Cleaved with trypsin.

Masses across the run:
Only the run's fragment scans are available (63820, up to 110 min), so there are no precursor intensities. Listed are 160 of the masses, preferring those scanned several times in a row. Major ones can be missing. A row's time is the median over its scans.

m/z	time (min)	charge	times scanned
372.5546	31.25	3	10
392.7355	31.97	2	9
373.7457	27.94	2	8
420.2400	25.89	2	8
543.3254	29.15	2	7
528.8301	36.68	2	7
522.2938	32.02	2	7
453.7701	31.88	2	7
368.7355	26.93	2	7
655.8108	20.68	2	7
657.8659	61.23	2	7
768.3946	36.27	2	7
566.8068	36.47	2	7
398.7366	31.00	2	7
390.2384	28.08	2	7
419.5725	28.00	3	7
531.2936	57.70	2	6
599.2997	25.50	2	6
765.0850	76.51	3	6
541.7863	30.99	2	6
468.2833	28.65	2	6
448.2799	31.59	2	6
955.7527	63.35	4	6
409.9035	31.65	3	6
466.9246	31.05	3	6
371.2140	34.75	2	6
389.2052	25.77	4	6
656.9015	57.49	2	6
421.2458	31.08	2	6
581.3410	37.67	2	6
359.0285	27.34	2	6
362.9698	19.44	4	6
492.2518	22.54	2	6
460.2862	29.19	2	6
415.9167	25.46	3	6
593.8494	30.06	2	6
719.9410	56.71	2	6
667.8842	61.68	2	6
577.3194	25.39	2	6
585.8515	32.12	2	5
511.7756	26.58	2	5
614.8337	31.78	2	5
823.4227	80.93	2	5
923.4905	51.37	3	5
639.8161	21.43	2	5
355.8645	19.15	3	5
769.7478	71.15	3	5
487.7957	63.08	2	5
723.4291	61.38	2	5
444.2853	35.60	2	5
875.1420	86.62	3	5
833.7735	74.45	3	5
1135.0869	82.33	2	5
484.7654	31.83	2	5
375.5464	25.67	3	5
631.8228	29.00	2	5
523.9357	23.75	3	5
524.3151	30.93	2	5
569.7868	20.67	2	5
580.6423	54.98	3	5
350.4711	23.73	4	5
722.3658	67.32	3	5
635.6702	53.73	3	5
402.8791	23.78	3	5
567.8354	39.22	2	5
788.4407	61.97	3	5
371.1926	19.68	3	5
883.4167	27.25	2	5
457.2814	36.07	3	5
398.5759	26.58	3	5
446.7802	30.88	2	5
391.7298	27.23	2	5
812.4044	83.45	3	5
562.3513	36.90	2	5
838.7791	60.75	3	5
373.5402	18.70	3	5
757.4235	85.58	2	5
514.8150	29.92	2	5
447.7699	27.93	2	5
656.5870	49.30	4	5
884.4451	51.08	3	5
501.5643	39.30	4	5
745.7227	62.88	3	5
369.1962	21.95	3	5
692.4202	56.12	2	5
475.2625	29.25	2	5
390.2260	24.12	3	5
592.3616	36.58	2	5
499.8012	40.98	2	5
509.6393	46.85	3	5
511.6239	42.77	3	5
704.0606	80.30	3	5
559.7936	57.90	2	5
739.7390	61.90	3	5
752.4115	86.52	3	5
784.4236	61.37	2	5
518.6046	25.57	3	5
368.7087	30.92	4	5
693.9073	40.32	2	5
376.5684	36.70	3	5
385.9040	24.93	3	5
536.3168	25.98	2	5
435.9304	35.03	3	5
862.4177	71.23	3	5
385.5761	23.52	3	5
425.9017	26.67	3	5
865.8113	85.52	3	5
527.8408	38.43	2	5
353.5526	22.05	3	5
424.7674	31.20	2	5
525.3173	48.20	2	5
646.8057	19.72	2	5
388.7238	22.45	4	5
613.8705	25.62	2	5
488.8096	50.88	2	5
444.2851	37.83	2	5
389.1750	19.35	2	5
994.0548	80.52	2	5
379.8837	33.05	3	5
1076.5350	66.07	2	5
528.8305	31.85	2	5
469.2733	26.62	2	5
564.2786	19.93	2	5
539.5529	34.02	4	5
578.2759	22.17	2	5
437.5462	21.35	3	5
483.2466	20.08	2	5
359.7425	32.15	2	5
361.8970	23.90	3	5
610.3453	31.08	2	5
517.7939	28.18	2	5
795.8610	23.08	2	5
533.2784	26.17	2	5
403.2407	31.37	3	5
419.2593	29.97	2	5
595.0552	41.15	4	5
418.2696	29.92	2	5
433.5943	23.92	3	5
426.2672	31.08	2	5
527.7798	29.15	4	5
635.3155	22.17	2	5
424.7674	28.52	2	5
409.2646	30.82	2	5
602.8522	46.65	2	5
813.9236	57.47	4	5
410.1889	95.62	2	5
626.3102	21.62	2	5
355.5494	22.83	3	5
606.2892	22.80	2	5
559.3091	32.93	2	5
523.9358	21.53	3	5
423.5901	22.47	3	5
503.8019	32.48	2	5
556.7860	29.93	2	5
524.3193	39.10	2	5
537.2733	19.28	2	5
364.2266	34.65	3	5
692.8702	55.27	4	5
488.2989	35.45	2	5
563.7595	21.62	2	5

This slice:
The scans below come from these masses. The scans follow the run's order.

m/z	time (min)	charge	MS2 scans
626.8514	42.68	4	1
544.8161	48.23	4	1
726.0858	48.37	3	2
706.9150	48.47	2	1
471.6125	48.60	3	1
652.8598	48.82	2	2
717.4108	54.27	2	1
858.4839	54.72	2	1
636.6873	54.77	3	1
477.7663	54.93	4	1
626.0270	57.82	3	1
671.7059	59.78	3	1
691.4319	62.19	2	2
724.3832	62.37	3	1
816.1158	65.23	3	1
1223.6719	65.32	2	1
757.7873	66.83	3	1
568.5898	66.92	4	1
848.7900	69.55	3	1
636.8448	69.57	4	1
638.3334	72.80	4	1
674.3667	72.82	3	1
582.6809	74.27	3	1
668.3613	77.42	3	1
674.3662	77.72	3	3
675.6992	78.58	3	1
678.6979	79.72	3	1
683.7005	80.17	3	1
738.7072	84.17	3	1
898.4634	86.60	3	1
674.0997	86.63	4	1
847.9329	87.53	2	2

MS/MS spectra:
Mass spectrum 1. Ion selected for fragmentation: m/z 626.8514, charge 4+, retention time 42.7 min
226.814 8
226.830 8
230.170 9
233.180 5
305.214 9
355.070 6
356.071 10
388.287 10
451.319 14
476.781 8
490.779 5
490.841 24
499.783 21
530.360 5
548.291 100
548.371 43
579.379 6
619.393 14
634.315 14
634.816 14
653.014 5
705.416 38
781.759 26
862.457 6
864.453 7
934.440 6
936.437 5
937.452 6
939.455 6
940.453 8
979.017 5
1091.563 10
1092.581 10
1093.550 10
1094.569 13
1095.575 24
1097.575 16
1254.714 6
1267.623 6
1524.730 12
Putative IDs: {"(+304.21)-YREQVN(+0.98)GDAADK(+304.21)PK(+304.21)": "fairly confident, 90%"}
Fragment ions: 451.32 [y1], 548.37 [y2], 490.84 [y3++], 619.39 [y6++], 705.42 [y8++], 490.78 [b5++], 1095.58 [b6], 548.29 [b6++], 1267.62 [b8], 634.32 [b8++], 1524.73 [b11], 979.02 [b12++], 653.01 [b12+++], 530.36 [y2-H2O], 864.45 [b4-NH3], 305.21 [tag ion], 634.82 [b8++ 13C]

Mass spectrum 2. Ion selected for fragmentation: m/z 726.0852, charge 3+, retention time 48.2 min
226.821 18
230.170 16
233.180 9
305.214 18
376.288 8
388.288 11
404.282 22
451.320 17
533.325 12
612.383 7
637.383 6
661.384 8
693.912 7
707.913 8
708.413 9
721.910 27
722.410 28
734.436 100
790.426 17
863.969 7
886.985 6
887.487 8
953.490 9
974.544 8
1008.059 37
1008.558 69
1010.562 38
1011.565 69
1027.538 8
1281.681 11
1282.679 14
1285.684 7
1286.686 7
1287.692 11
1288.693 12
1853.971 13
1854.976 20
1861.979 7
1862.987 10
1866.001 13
Putative IDs: {"(+304.21)-VEQEYGK(+304.21)PGEK(+304.21)": "confident, 99%"}
Fragment ions: 451.32 [y1], 637.38 [y3], 734.44 [y4], 612.38 [y6++], 693.91 [y7++], 886.99 [y10++], 404.28 [b1], 533.33 [b2], 661.38 [b3], 790.43 [b4], 953.49 [b5], 721.91 [b7++], 376.29 [a1], 305.21 [tag ion], 722.41 [b7++ 13C], 887.49 [y10++ 13C]

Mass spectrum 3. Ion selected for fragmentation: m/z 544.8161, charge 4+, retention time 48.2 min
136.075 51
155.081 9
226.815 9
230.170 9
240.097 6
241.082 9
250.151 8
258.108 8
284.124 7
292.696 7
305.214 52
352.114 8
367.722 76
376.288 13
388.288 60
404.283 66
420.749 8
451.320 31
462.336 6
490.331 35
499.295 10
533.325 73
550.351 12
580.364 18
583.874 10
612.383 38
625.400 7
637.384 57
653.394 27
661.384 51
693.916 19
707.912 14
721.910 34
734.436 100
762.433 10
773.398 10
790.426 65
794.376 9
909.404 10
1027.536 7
Same neutral mass as scan 2, at another charge and at about the same time. The peaks in common include that scan's b3, b4, b7++, y1, y3, y4, y6++ and y7++.
Putative IDs: {"(+304.21)-VEQEYGK(+304.21)PGEK(+304.21)": "confident, 99%"}
Fragment ions: 451.32 [y1], 580.36 [y2], 637.38 [y3], 734.44 [y4], 367.72 [y4++], 583.87 [y5++], 612.38 [y6++], 693.92 [y7++], 404.28 [b1], 533.33 [b2], 661.38 [b3], 790.43 [b4], 721.91 [b7++], 773.40 [b4-NH3], 376.29 [a1], 762.43 [a4], 155.08 [int PG], 240.10 [int EQ-H2O], 258.11 [int EQ], 284.12 [int PGE], 462.34 [int GK(+304.21)-CO], 490.33 [int GK(+304.21)], 653.39 [int YGK(+304.21)], 136.08 [imm(Y)], 305.21 [tag ion]

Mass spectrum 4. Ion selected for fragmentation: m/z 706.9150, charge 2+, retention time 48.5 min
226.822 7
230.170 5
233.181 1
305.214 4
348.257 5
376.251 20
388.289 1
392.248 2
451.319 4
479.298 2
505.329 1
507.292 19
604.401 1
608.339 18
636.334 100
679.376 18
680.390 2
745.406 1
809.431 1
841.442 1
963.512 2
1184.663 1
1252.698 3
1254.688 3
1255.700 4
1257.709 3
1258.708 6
Putative IDs: {"(+304.21)-SLVENDK(+304.21)": "fairly confident, 90%"}
Fragment ions: 451.32 [y1], 680.39 [y3], 809.43 [y4], 392.25 [b1], 505.33 [b2], 604.40 [b3], 305.21 [tag ion]

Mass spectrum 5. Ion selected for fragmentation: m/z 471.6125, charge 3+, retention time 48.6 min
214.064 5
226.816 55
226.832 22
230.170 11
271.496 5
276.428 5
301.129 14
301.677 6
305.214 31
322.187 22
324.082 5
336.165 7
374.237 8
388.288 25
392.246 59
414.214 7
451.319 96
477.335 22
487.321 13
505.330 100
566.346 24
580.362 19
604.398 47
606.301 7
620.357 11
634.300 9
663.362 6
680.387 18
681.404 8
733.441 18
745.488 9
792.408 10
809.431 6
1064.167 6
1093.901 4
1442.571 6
The same neutral mass as scan 4, in a different charge state and at about the same time. Recurring here: that scan's b1, b2, b3, y1, y3 and y4.
Putative IDs: {"(+304.21)-SLVENDK(+304.21)": "confident, 99%"}
Fragment ions: 451.32 [y1], 566.35 [y2], 680.39 [y3], 809.43 [y4], 392.25 [b1], 505.33 [b2], 604.40 [b3], 733.44 [b4], 663.36 [y3-NH3], 792.41 [y4-NH3], 487.32 [b2-H2O], 477.34 [a2], 305.21 [tag ion]

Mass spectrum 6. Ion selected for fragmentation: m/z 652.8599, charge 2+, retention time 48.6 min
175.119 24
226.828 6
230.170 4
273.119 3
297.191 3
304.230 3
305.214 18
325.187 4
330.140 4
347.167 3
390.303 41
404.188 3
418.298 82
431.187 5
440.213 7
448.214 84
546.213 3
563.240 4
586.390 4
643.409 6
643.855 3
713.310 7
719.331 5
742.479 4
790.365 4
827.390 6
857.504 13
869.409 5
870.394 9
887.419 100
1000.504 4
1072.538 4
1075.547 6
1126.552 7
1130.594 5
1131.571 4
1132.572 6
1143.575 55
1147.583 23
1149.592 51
Putative IDs: {"(+304.21)-IPAGVDTGDR": "confident, 99%"}
Fragment ions: 175.12 [y1], 347.17 [y3], 448.21 [y4], 563.24 [y5], 719.33 [y7], 790.37 [y8], 887.42 [y9], 418.30 [b1], 586.39 [b3], 643.41 [b4], 742.48 [b5], 857.50 [b6], 1130.59 [b9], 273.12 [y2-NH3], 330.14 [y3-NH3], 431.19 [y4-NH3], 546.21 [y5-NH3], 869.41 [y9-H2O], 870.39 [y9-NH3], 390.30 [a1], 643.86 [prec-H2O++], 325.19 [int PAGV], 440.21 [int PAGVD], 305.21 [tag ion]

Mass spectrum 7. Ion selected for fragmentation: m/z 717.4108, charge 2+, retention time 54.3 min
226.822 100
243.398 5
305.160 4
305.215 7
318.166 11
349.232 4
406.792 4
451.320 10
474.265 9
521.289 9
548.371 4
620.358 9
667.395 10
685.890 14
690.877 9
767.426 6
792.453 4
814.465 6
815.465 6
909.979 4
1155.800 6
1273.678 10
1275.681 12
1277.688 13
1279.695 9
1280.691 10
Putative IDs: {"(+304.21)-SEVFSEK(+304.21)": "fairly confident, 95%"}
Fragment ions: 451.32 [y1], 667.40 [y3], 814.47 [y4], 521.29 [b2], 620.36 [b3], 767.43 [b4], 305.22 [tag ion]

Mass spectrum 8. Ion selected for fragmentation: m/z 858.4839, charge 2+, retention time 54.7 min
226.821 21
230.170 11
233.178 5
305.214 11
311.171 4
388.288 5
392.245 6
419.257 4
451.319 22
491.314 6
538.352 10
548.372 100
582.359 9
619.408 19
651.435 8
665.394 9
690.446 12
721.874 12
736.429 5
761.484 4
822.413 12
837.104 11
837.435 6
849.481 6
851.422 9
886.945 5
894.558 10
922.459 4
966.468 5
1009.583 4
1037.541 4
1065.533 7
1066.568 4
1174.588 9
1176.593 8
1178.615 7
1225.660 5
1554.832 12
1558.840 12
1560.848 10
Putative IDs: {"(+304.21)-SVSEDGSVLSK(+304.21)": "confident, 99%"}
Fragment ions: 451.32 [y1], 538.35 [y2], 651.44 [y3], 894.56 [y6], 1009.58 [y7], 1225.66 [y9], 392.25 [b1], 491.31 [b2], 822.41 [b5], 966.47 [b7], 1065.53 [b8], 1178.62 [b9], 1037.54 [a8], 849.48 [prec-H2O++], 305.21 [tag ion]

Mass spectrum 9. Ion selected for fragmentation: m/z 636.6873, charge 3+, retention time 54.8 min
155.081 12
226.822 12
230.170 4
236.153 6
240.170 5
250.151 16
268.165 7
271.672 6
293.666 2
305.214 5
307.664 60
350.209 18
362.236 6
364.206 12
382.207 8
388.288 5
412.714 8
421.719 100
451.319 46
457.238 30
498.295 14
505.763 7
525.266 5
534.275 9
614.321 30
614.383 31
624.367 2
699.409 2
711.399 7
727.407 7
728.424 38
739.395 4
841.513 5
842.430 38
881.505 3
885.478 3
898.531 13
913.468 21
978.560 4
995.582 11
Putative IDs: {"(+304.21)-GHDIDAPGLNYK(+304.21)": "confident, 99%"}
Fragment ions: 451.32 [y1], 614.38 [y2], 728.42 [y3], 841.51 [y4], 898.53 [y5], 995.58 [y6], 498.30 [y6++], 362.24 [b1], 250.15 [b2++], 614.32 [b3], 307.66 [b3++], 727.41 [b4], 364.21 [b4++], 842.43 [b5], 421.72 [b5++], 913.47 [b6], 457.24 [b6++], 505.76 [b7++], 534.28 [b8++], 711.40 [y3-NH3], 881.51 [y5-NH3], 978.56 [y6-NH3], 412.71 [b5-H2O++], 525.27 [b8-H2O++], 699.41 [a4], 885.48 [a6], 155.08 [int PG], 268.17 [int PGL], 382.21 [int PGLN], 305.21 [tag ion]

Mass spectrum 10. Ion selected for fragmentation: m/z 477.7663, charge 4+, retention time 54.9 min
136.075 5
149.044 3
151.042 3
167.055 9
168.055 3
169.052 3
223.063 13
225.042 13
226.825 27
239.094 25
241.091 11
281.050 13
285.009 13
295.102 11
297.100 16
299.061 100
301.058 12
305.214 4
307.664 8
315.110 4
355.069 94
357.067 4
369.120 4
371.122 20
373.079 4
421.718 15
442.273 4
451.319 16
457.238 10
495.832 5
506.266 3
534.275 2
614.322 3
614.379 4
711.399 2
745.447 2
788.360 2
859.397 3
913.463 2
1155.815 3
Same neutral mass as scan 9, at another charge and at about the same time. Shared peaks include that scan's b3, b3++, b5++, b6, b6++, b8++, y1 and y2.
Putative IDs: {"(+304.21)-GHDIDAPGLNYK(+304.21)": "fairly confident, 90%"}
Fragment ions: 451.32 [y1], 614.38 [y2], 614.32 [b3], 307.66 [b3++], 421.72 [b5++], 913.46 [b6], 457.24 [b6++], 534.28 [b8++], 711.40 [y3-NH3], 136.08 [imm(Y)], 305.21 [tag ion]

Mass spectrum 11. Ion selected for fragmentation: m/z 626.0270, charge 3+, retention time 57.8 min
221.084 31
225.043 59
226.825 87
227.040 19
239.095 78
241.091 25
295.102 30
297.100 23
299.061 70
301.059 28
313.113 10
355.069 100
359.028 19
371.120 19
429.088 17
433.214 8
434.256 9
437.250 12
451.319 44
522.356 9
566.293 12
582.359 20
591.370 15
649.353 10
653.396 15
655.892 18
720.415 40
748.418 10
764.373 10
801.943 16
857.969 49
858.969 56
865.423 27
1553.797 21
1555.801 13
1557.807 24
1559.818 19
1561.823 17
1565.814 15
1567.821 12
Putative IDs: {"(+304.21)-EK(+304.21)TTLEEYVR": "fairly confident, 90%"}
Fragment ions: 437.25 [y3], 566.29 [y4], 434.26 [b1], 591.37 [b5++], 655.89 [b6++], 720.42 [b7++], 801.94 [b8++]

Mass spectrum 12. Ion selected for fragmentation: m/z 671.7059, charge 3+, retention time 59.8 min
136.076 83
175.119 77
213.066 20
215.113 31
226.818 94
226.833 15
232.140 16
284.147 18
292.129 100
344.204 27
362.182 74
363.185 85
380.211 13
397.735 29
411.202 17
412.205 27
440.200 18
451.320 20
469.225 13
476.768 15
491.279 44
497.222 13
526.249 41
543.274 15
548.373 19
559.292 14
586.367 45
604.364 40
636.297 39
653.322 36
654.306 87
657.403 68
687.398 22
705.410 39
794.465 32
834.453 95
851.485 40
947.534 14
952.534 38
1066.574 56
Putative IDs: {"(+304.21)-GEITEINTGHAGQLLR": "confident, 99%"}
Fragment ions: 175.12 [y1], 586.37 [y5], 657.40 [y6], 794.47 [y7], 397.74 [y7++], 851.49 [y8], 952.53 [y9], 476.77 [y9++], 1066.57 [y10], 491.28 [b2], 604.36 [b3], 705.41 [b4], 834.45 [b5], 947.53 [b6], 687.40 [b4-H2O]

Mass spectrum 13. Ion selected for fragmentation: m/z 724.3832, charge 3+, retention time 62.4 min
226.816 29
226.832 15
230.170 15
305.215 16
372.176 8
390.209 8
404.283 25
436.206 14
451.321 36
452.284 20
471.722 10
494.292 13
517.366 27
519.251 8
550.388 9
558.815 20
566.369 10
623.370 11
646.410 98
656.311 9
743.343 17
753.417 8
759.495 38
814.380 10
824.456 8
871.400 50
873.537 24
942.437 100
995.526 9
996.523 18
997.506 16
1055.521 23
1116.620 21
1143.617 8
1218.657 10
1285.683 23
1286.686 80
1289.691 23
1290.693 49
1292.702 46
Putative IDs: {"(+304.21)-VLEINNEIAGASHEQSR": "confident, 99%"}
Fragment ions: 390.21 [y3], 519.25 [y4], 656.31 [y5], 743.34 [y6], 372.18 [y6++], 814.38 [y7], 871.40 [y8], 436.21 [y8++], 942.44 [y9], 471.72 [y9++], 1055.52 [y10], 404.28 [b1], 517.37 [b2], 646.41 [b3], 759.50 [b4], 873.54 [b5], 1116.62 [b7], 305.22 [tag ion]

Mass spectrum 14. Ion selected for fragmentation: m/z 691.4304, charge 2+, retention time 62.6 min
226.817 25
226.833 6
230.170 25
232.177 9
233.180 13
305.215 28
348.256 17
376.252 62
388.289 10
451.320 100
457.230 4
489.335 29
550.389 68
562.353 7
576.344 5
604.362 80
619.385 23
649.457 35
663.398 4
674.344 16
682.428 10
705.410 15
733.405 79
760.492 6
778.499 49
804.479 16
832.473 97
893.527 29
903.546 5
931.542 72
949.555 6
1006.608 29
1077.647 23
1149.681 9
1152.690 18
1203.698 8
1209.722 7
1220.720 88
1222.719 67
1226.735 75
Putative IDs: {"(+304.21)-ALDEVVK(+304.21)": "confident, 99%"}
Fragment ions: 451.32 [y1], 550.39 [y2], 649.46 [y3], 778.50 [y4], 893.53 [y5], 1006.61 [y6], 376.25 [b1], 489.34 [b2], 604.36 [b3], 733.41 [b4], 832.47 [b5], 931.54 [b6], 760.49 [y4-H2O], 348.26 [a1], 705.41 [a4], 804.48 [a5], 903.55 [a6], 682.43 [prec-H2O++], 457.23 [int LDEV], 305.22 [tag ion]

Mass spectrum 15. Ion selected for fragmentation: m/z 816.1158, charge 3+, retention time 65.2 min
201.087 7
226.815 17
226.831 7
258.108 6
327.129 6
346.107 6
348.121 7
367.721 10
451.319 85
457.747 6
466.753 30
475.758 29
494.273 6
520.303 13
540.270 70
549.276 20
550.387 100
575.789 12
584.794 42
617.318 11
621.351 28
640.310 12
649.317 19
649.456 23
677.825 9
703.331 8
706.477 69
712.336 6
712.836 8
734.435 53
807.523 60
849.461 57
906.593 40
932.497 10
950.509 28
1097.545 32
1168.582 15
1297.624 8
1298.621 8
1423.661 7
Putative IDs: {"(+304.21)-SQTLDTM(+15.99)AEGSVVTGVVK(+304.21)": "confident, 99%"}
Fragment ions: 451.32 [y1], 550.39 [y2], 649.46 [y3], 706.48 [y4], 807.52 [y5], 906.59 [y6], 520.30 [b2], 621.35 [b3], 734.44 [b4], 849.46 [b5], 950.51 [b6], 1097.55 [b7], 1168.58 [b8], 1297.62 [b9], 932.50 [b6-H2O], 1423.66 [b11-H2O], 201.09 [int AE], 258.11 [int AEG], 348.12 [int M(+15.99)AE], 1298.62 [b9 13C]

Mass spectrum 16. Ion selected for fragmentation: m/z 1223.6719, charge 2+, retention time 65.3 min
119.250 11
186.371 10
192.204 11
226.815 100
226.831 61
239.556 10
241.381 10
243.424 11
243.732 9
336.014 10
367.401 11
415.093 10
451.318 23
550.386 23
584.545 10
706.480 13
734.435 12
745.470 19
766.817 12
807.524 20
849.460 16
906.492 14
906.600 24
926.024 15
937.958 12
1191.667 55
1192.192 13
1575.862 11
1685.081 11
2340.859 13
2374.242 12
Same neutral mass as scan 15, in a different charge state and at about the same time. Recurring here: scan 15's b4, b5, y1, y2, y4, y5 and y6.
Putative IDs: {"(+304.21)-SQTLDTM(+15.99)AEGSVVTGVVK(+304.21)": "fairly confident, 90%"}
Fragment ions: 451.32 [y1], 550.39 [y2], 706.48 [y4], 807.52 [y5], 906.60 [y6], 734.44 [b4], 849.46 [b5], 1191.67 [prec-CH4SO++]

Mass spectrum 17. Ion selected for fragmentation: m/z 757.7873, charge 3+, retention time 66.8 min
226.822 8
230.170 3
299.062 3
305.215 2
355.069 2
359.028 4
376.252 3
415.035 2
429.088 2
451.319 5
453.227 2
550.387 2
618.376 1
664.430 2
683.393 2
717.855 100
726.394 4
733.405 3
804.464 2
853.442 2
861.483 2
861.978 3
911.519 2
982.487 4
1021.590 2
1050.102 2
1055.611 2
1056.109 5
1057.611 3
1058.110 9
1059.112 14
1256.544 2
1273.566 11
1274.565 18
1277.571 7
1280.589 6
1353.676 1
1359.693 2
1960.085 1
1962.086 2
Putative IDs: {"(+304.21)-ALEDK(+304.21)AEELNVK(+304.21)": "fairly confident, 90%"}
Fragment ions: 451.32 [y1], 550.39 [y2], 664.43 [y3], 376.25 [b1], 618.38 [b3], 733.41 [b4], 683.39 [b7++], 804.46 [b9++], 861.48 [b10++], 305.22 [tag ion], 861.98 [b10++ 13C]

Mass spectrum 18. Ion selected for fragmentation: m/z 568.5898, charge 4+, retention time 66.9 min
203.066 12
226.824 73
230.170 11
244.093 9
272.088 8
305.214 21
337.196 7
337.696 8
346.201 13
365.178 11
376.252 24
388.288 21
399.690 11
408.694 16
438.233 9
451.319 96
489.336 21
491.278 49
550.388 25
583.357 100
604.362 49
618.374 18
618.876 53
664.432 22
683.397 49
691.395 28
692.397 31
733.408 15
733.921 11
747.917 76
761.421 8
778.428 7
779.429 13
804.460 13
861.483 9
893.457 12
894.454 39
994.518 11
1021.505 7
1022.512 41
The same neutral mass as scan 17, in a different charge state and at about the same time. Recurring here: that scan's b3, b4, b7++, b9++, b10++, y1, y2 and y3.
Putative IDs: {"(+304.21)-ALEDK(+304.21)AEELNVK(+304.21)": "confident, 99%"}
Fragment ions: 451.32 [y1], 550.39 [y2], 664.43 [y3], 376.25 [b1], 489.34 [b2], 618.37 [b3], 733.41 [b4], 583.36 [b5++], 618.88 [b6++], 683.40 [b7++], 747.92 [b8++], 804.46 [b9++], 861.48 [b10++], 305.21 [tag ion]

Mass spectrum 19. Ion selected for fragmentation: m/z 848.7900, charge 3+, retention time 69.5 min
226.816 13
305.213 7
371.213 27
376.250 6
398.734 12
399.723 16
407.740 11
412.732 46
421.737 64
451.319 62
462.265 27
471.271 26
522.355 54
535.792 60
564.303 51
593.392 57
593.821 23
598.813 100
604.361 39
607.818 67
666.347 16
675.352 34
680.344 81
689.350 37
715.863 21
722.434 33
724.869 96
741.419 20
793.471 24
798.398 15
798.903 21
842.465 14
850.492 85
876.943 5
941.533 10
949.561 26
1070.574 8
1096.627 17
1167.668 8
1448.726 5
Putative IDs: {"(+304.21)-AIDHTVEGSYAFVGAEAAK(+304.21)": "confident, 99%"}
Fragment ions: 451.32 [y1], 522.36 [y2], 593.39 [y3], 722.43 [y4], 793.47 [y5], 850.49 [y6], 949.56 [y7], 1096.63 [y8], 1167.67 [y9], 376.25 [b1], 604.36 [b3], 741.42 [b4], 371.21 [b4++], 842.47 [b5], 421.74 [b5++], 941.53 [b6], 471.27 [b6++], 1070.57 [b7], 535.79 [b7++], 564.30 [b8++], 607.82 [b9++], 689.35 [b10++], 1448.73 [b11], 724.87 [b11++], 798.40 [b12++], 412.73 [b5-H2O++], 462.27 [b6-H2O++], 598.81 [b9-H2O++], 680.34 [b10-H2O++], 715.86 [b11-H2O++], 305.21 [tag ion], 798.90 [b12++ 13C]

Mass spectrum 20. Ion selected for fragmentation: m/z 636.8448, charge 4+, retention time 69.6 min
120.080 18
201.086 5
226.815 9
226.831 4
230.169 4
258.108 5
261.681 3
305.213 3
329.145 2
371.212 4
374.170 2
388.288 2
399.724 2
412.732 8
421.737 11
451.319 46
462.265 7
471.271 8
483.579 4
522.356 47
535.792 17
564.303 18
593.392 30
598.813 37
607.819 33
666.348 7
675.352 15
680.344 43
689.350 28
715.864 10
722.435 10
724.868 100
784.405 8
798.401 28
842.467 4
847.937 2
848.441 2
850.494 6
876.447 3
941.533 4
The same neutral mass as scan 19, in a different charge state and at about the same time. Shared peaks include scan 19's b10++, b11++, b12++, y1, y2, y3, y4 and y6.
Putative IDs: {"(+304.21)-AIDHTVEGSYAFVGAEAAK(+304.21)": "confident, 99%"}
Fragment ions: 451.32 [y1], 522.36 [y2], 261.68 [y2++], 593.39 [y3], 722.44 [y4], 850.49 [y6], 371.21 [b4++], 842.47 [b5], 421.74 [b5++], 941.53 [b6], 471.27 [b6++], 535.79 [b7++], 564.30 [b8++], 607.82 [b9++], 689.35 [b10++], 724.87 [b11++], 798.40 [b12++], 847.94 [b13++], 876.45 [b14++], 412.73 [b5-H2O++], 462.27 [b6-H2O++], 598.81 [b9-H2O++], 680.34 [b10-H2O++], 715.86 [b11-H2O++], 201.09 [int AE], 258.11 [int GAE], 329.15 [int GAEA], 120.08 [imm(F)], 305.21 [tag ion], 848.44 [b13++ 13C]

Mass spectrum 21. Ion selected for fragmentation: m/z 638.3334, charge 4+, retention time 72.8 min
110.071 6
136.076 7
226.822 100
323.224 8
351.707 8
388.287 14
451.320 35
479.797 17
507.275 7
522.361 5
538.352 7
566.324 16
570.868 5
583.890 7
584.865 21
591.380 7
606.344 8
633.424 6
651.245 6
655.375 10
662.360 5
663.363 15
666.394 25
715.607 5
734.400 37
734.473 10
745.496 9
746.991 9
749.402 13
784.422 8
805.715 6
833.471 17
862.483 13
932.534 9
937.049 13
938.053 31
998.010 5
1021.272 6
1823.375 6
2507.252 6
Putative IDs: {"(+304.21)-DSVGAVVM(+15.99)GPYADLAEGM(+15.99)K(+304.21)": "confident, 99%"}
Fragment ions: 451.32 [y1], 655.38 [y3], 784.42 [y4], 507.28 [b2], 606.34 [b3], 663.36 [b4], 734.40 [b5], 833.47 [b6], 932.53 [b7], 591.38 [y3-CH4SO], 136.08 [imm(Y)]

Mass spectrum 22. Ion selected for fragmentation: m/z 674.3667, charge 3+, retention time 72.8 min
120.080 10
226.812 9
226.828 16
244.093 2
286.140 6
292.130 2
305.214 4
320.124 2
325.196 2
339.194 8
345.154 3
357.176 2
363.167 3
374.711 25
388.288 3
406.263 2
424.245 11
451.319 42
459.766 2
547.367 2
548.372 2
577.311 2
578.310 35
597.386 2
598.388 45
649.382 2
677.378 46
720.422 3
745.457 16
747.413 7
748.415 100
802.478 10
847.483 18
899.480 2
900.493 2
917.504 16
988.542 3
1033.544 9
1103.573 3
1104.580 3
Putative IDs: {"(+304.21)-TGDVAVADADGFFK(+304.21)": "confident, 99%"}
Fragment ions: 451.32 [y1], 598.39 [y2], 745.46 [y3], 802.48 [y4], 917.50 [y5], 988.54 [y6], 1103.57 [y7], 406.26 [b1], 578.31 [b3], 677.38 [b4], 748.42 [b5], 847.48 [b6], 1033.54 [b8], 1104.58 [b9], 649.38 [a4], 720.42 [a5], 244.09 [int ADG], 286.14 [int DVA], 320.12 [int DGF], 357.18 [int AVAD], 120.08 [imm(F)], 305.21 [tag ion]

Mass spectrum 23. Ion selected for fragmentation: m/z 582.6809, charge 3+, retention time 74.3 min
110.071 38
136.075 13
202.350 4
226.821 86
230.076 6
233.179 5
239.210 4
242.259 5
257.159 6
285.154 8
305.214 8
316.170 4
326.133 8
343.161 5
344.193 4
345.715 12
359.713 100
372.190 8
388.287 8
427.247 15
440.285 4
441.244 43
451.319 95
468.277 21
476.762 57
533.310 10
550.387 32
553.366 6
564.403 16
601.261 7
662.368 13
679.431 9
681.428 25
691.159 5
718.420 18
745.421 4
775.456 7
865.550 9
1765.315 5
Putative IDs: {"(+304.21)-YLHYALMVK(+304.21)": "confident, 99%"}
Fragment ions: 451.32 [y1], 550.39 [y2], 681.43 [y3], 865.55 [y5], 468.28 [b1], 718.42 [b3], 359.71 [b3++], 441.24 [b4++], 476.76 [b5++], 533.31 [b6++], 440.29 [a1], 553.37 [a2], 316.17 [int ALM], 110.07 [imm(H)], 136.08 [imm(Y)], 305.21 [tag ion]

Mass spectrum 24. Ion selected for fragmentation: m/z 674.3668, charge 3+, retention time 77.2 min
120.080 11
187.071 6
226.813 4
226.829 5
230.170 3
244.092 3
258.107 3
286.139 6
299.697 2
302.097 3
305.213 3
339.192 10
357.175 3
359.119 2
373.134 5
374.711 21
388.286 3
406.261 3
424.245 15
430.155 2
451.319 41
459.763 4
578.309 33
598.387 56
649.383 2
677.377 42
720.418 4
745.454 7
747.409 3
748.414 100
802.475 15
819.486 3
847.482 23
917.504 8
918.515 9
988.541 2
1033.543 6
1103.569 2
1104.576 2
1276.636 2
Same precursor as scan 22, but 4 min later. The peaks in common include that scan's b9, y1, y2, y3, y4, y5, y6 and y7.
Putative IDs: {"(+304.21)-TGDVAVADADGFFK(+304.21)": "confident, 99%"}
Fragment ions: 451.32 [y1], 598.39 [y2], 299.70 [y2++], 745.45 [y3], 802.48 [y4], 917.50 [y5], 988.54 [y6], 1103.57 [y7], 406.26 [b1], 578.31 [b3], 677.38 [b4], 748.41 [b5], 847.48 [b6], 918.52 [b7], 1033.54 [b8], 1104.58 [b9], 1276.64 [b11], 649.38 [a4], 720.42 [a5], 819.49 [a6], 187.07 [int AD], 244.09 [int ADG], 258.11 [int ADA], 286.14 [int DVA], 302.10 [int DAD], 357.18 [int AVAD], 359.12 [int DADG], 373.13 [int ADAD], 120.08 [imm(F)], 305.21 [tag ion]

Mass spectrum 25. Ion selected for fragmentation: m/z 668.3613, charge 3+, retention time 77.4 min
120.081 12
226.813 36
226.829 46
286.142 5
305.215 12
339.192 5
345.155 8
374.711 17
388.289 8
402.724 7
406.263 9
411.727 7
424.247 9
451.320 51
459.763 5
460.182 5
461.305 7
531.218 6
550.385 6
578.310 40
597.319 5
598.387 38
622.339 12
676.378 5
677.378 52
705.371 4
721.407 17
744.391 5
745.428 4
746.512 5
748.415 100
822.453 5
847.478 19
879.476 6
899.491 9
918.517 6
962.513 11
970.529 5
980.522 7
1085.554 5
Against scan 22, the neutral mass is about 18.02 Da lighter. Shared peaks include scan 22's b1, b3, b4, b5, b6, y1 and y2. Moved by the same mass: scan 22's y5 to 899.49, y6 to 970.53, y7 to 1085.55.
Putative IDs: {"(+304.21)-TGDVAVADAD(-18.01)GFFK(+304.21)": "fairly confident, 85%"}
Fragment ions: 451.32 [y1], 598.39 [y2], 899.49 [y5], 970.53 [y6], 1085.55 [y7], 406.26 [b1], 578.31 [b3], 677.38 [b4], 748.42 [b5], 847.48 [b6], 918.52 [b7], 286.14 [int DVA], 120.08 [imm(F)], 305.22 [tag ion]

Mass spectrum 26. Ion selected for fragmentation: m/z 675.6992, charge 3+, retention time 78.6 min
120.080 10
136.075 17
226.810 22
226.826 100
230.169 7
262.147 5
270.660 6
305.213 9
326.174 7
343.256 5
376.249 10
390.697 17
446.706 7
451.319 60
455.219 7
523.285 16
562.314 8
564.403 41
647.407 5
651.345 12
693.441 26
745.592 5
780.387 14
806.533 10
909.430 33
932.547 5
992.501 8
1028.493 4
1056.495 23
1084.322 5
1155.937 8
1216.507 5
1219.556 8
Putative IDs: {"(+304.21)-AM(+15.99)QEEFYLELK(+304.21)": "confident, 99%"}
Fragment ions: 451.32 [y1], 564.40 [y2], 693.44 [y3], 806.53 [y4], 376.25 [b1], 523.29 [b2], 651.35 [b3], 780.39 [b4], 909.43 [b5], 1056.50 [b6], 1219.56 [b7], 992.50 [b6-CH4SO], 120.08 [imm(F)], 136.08 [imm(Y)], 305.21 [tag ion]

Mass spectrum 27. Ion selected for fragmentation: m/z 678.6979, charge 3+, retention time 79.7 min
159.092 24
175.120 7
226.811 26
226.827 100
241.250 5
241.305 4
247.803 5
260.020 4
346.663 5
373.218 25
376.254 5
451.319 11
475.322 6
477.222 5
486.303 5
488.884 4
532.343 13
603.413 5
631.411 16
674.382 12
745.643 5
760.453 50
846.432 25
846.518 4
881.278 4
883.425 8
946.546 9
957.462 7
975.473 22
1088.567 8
Putative IDs: {"(+304.21)-AVGVEWLEGDSTIPTR": "confident, 99%"}
Fragment ions: 175.12 [y1], 373.22 [y3], 486.30 [y4], 674.38 [y6], 846.43 [y8], 975.47 [y9], 1088.57 [y10], 376.25 [b1], 475.32 [b2], 532.34 [b3], 631.41 [b4], 760.45 [b5], 946.55 [b6], 957.46 [y9-H2O], 603.41 [a4], 159.09 [imm(W)]

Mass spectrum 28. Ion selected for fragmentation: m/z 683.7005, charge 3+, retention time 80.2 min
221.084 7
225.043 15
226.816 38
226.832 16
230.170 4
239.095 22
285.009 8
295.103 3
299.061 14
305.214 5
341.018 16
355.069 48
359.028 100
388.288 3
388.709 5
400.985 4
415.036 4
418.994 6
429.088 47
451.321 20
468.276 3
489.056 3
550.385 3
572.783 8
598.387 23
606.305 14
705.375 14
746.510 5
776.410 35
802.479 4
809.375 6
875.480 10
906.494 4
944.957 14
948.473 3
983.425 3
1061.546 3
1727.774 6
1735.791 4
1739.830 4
Relative to scan 24, this peptide measures about 28.00 Da heavier. Recurring here: that scan's y1, y2 and y4. Shifted by that mass: that scan's b3 to 606.31, b4 to 705.38, b5 to 776.41, b6 to 875.48, b8 to 1061.55.
Putative IDs: {"(+304.21)-T(+27.99)GDVAVADADGFFK(+304.21)": "fairly confident, 85%"}
Fragment ions: 451.32 [y1], 598.39 [y2], 802.48 [y4], 606.31 [b3], 705.38 [b4], 776.41 [b5], 875.48 [b6], 1061.55 [b8], 305.21 [tag ion]

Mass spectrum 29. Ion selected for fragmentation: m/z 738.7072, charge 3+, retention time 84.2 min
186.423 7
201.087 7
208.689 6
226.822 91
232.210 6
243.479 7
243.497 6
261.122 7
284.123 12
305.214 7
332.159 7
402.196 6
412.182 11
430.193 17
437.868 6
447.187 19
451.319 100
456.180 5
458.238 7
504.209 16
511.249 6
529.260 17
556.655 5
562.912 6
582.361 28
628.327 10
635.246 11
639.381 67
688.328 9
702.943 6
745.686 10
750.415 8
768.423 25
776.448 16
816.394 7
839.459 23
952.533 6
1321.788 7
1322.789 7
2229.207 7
Putative IDs: {"DSVGAVVMGPYADLAEGMK(+304.21)": "confident, 99%"}
Fragment ions: 451.32 [y1], 582.36 [y2], 639.38 [y3], 768.42 [y4], 839.46 [y5], 430.19 [b5], 529.26 [b6], 628.33 [b7], 816.39 [b9], 750.42 [y4-H2O], 284.12 [b3-H2O], 412.18 [b5-H2O], 511.25 [b6-H2O], 402.20 [a5], 201.09 [int AE], 261.12 [int PY], 332.16 [int PYA], 447.19 [int PYAD], 305.21 [tag ion]

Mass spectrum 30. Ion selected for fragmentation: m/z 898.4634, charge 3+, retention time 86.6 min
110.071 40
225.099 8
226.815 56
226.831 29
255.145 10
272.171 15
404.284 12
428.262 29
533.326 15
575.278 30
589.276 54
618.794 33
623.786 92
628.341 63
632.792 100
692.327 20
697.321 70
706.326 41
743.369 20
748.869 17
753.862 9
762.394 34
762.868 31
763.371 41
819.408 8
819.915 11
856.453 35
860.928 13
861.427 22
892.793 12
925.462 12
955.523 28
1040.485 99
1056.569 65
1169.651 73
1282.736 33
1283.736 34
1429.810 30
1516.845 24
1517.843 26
Putative IDs: {"(+304.21)-VEGGDYDHSFIITVLDAEGVPR": "confident, 99%"}
Fragment ions: 272.17 [y2], 428.26 [y4], 628.34 [y6], 743.37 [y7], 856.45 [y8], 955.52 [y9], 1056.57 [y10], 1169.65 [y11], 1282.74 [y12], 1429.81 [y13], 1516.85 [y14], 404.28 [b1], 533.33 [b2], 762.39 [b5], 925.46 [b6], 1040.49 [b7], 589.28 [b8++], 632.79 [b9++], 706.33 [b10++], 762.87 [b11++], 819.41 [b12++], 255.15 [y2-NH3], 623.79 [b9-H2O++], 697.32 [b10-H2O++], 753.86 [b11-H2O++], 860.93 [b13-H2O++], 892.79 [prec-NH3+++], 225.10 [int HS], 110.07 [imm(H)], 763.37 [b11++ 13C], 819.92 [b12++ 13C], 861.43 [b13-H2O++ 13C], 1283.74 [y12 13C], 1517.84 [y14 13C]

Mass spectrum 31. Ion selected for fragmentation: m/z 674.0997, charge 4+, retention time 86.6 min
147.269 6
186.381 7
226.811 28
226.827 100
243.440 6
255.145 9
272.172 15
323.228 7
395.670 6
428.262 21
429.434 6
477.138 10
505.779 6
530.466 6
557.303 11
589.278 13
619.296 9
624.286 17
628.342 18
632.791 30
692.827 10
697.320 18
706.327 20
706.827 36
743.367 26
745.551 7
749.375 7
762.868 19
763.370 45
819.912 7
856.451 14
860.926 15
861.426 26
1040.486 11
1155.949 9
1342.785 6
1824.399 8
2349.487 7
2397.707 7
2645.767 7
Same neutral mass as scan 30, in a different charge state and at about the same time. Shared peaks include that scan's b9++, b10++, b11++, y2, y4, y6, y7 and y8.
Putative IDs: {"(+304.21)-VEGGDYDHSFIITVLDAEGVPR": "confident, 99%"}
Fragment ions: 272.17 [y2], 428.26 [y4], 557.30 [y5], 628.34 [y6], 743.37 [y7], 856.45 [y8], 1040.49 [b7], 589.28 [b8++], 632.79 [b9++], 706.33 [b10++], 762.87 [b11++], 255.15 [y2-NH3], 697.32 [b10-H2O++], 860.93 [b13-H2O++], 861.43 [b13-H2O++ 13C]

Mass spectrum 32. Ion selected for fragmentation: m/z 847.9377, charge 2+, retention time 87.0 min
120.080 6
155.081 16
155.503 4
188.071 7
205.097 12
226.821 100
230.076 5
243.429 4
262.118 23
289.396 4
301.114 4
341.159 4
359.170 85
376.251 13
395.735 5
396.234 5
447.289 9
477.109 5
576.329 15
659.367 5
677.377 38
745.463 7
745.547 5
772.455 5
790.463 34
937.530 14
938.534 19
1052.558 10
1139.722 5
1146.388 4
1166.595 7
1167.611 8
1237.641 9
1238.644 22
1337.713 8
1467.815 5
Putative IDs: {"(+304.21)-AAETIFN(+0.98)GGAVPGW": "confident, 99%"}
Fragment ions: 205.10 [y1], 262.12 [y2], 359.17 [y3], 376.25 [b1], 447.29 [b2], 576.33 [b3], 677.38 [b4], 790.46 [b5], 937.53 [b6], 1052.56 [b7], 1166.60 [b9], 1237.64 [b10], 341.16 [y3-H2O], 659.37 [b4-H2O], 772.46 [b5-H2O], 155.08 [int PG], 230.08 [int N(+0.98)GG], 301.11 [int N(+0.98)GGA], 120.08 [imm(F)]

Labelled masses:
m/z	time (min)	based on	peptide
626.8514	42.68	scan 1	(+304.21)-YREQVN(+0.98)GDAADK(+304.21)PK(+304.21)
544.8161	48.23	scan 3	(+304.21)-VEQEYGK(+304.21)PGEK(+304.21)
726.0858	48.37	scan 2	(+304.21)-VEQEYGK(+304.21)PGEK(+304.21)
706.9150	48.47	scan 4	(+304.21)-SLVENDK(+304.21)
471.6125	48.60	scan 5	(+304.21)-SLVENDK(+304.21)
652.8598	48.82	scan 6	(+304.21)-IPAGVDTGDR
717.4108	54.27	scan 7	(+304.21)-SEVFSEK(+304.21)
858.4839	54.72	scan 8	(+304.21)-SVSEDGSVLSK(+304.21)
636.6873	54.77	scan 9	(+304.21)-GHDIDAPGLNYK(+304.21)
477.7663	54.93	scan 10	(+304.21)-GHDIDAPGLNYK(+304.21)
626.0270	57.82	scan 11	(+304.21)-EK(+304.21)TTLEEYVR
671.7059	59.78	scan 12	(+304.21)-GEITEINTGHAGQLLR
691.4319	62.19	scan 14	(+304.21)-ALDEVVK(+304.21)
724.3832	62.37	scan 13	(+304.21)-VLEINNEIAGASHEQSR
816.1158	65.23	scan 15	(+304.21)-SQTLDTM(+15.99)AEGSVVTGVVK(+304.21)
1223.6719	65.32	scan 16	(+304.21)-SQTLDTM(+15.99)AEGSVVTGVVK(+304.21)
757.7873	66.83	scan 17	(+304.21)-ALEDK(+304.21)AEELNVK(+304.21)
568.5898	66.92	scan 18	(+304.21)-ALEDK(+304.21)AEELNVK(+304.21)
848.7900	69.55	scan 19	(+304.21)-AIDHTVEGSYAFVGAEAAK(+304.21)
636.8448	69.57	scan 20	(+304.21)-AIDHTVEGSYAFVGAEAAK(+304.21)
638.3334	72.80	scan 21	(+304.21)-DSVGAVVM(+15.99)GPYADLAEGM(+15.99)K(+304.21)
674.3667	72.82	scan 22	(+304.21)-TGDVAVADADGFFK(+304.21)
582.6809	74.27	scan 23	(+304.21)-YLHYALMVK(+304.21)
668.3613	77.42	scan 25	(+304.21)-TGDVAVADAD(-18.01)GFFK(+304.21)
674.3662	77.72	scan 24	(+304.21)-TGDVAVADADGFFK(+304.21)
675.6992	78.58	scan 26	(+304.21)-AM(+15.99)QEEFYLELK(+304.21)
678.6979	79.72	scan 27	(+304.21)-AVGVEWLEGDSTIPTR
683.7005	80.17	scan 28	(+304.21)-T(+27.99)GDVAVADADGFFK(+304.21)
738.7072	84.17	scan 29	DSVGAVVMGPYADLAEGMK(+304.21)
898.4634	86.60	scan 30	(+304.21)-VEGGDYDHSFIITVLDAEGVPR
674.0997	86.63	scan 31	(+304.21)-VEGGDYDHSFIITVLDAEGVPR
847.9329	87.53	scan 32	(+304.21)-AAETIFN(+0.98)GGAVPGW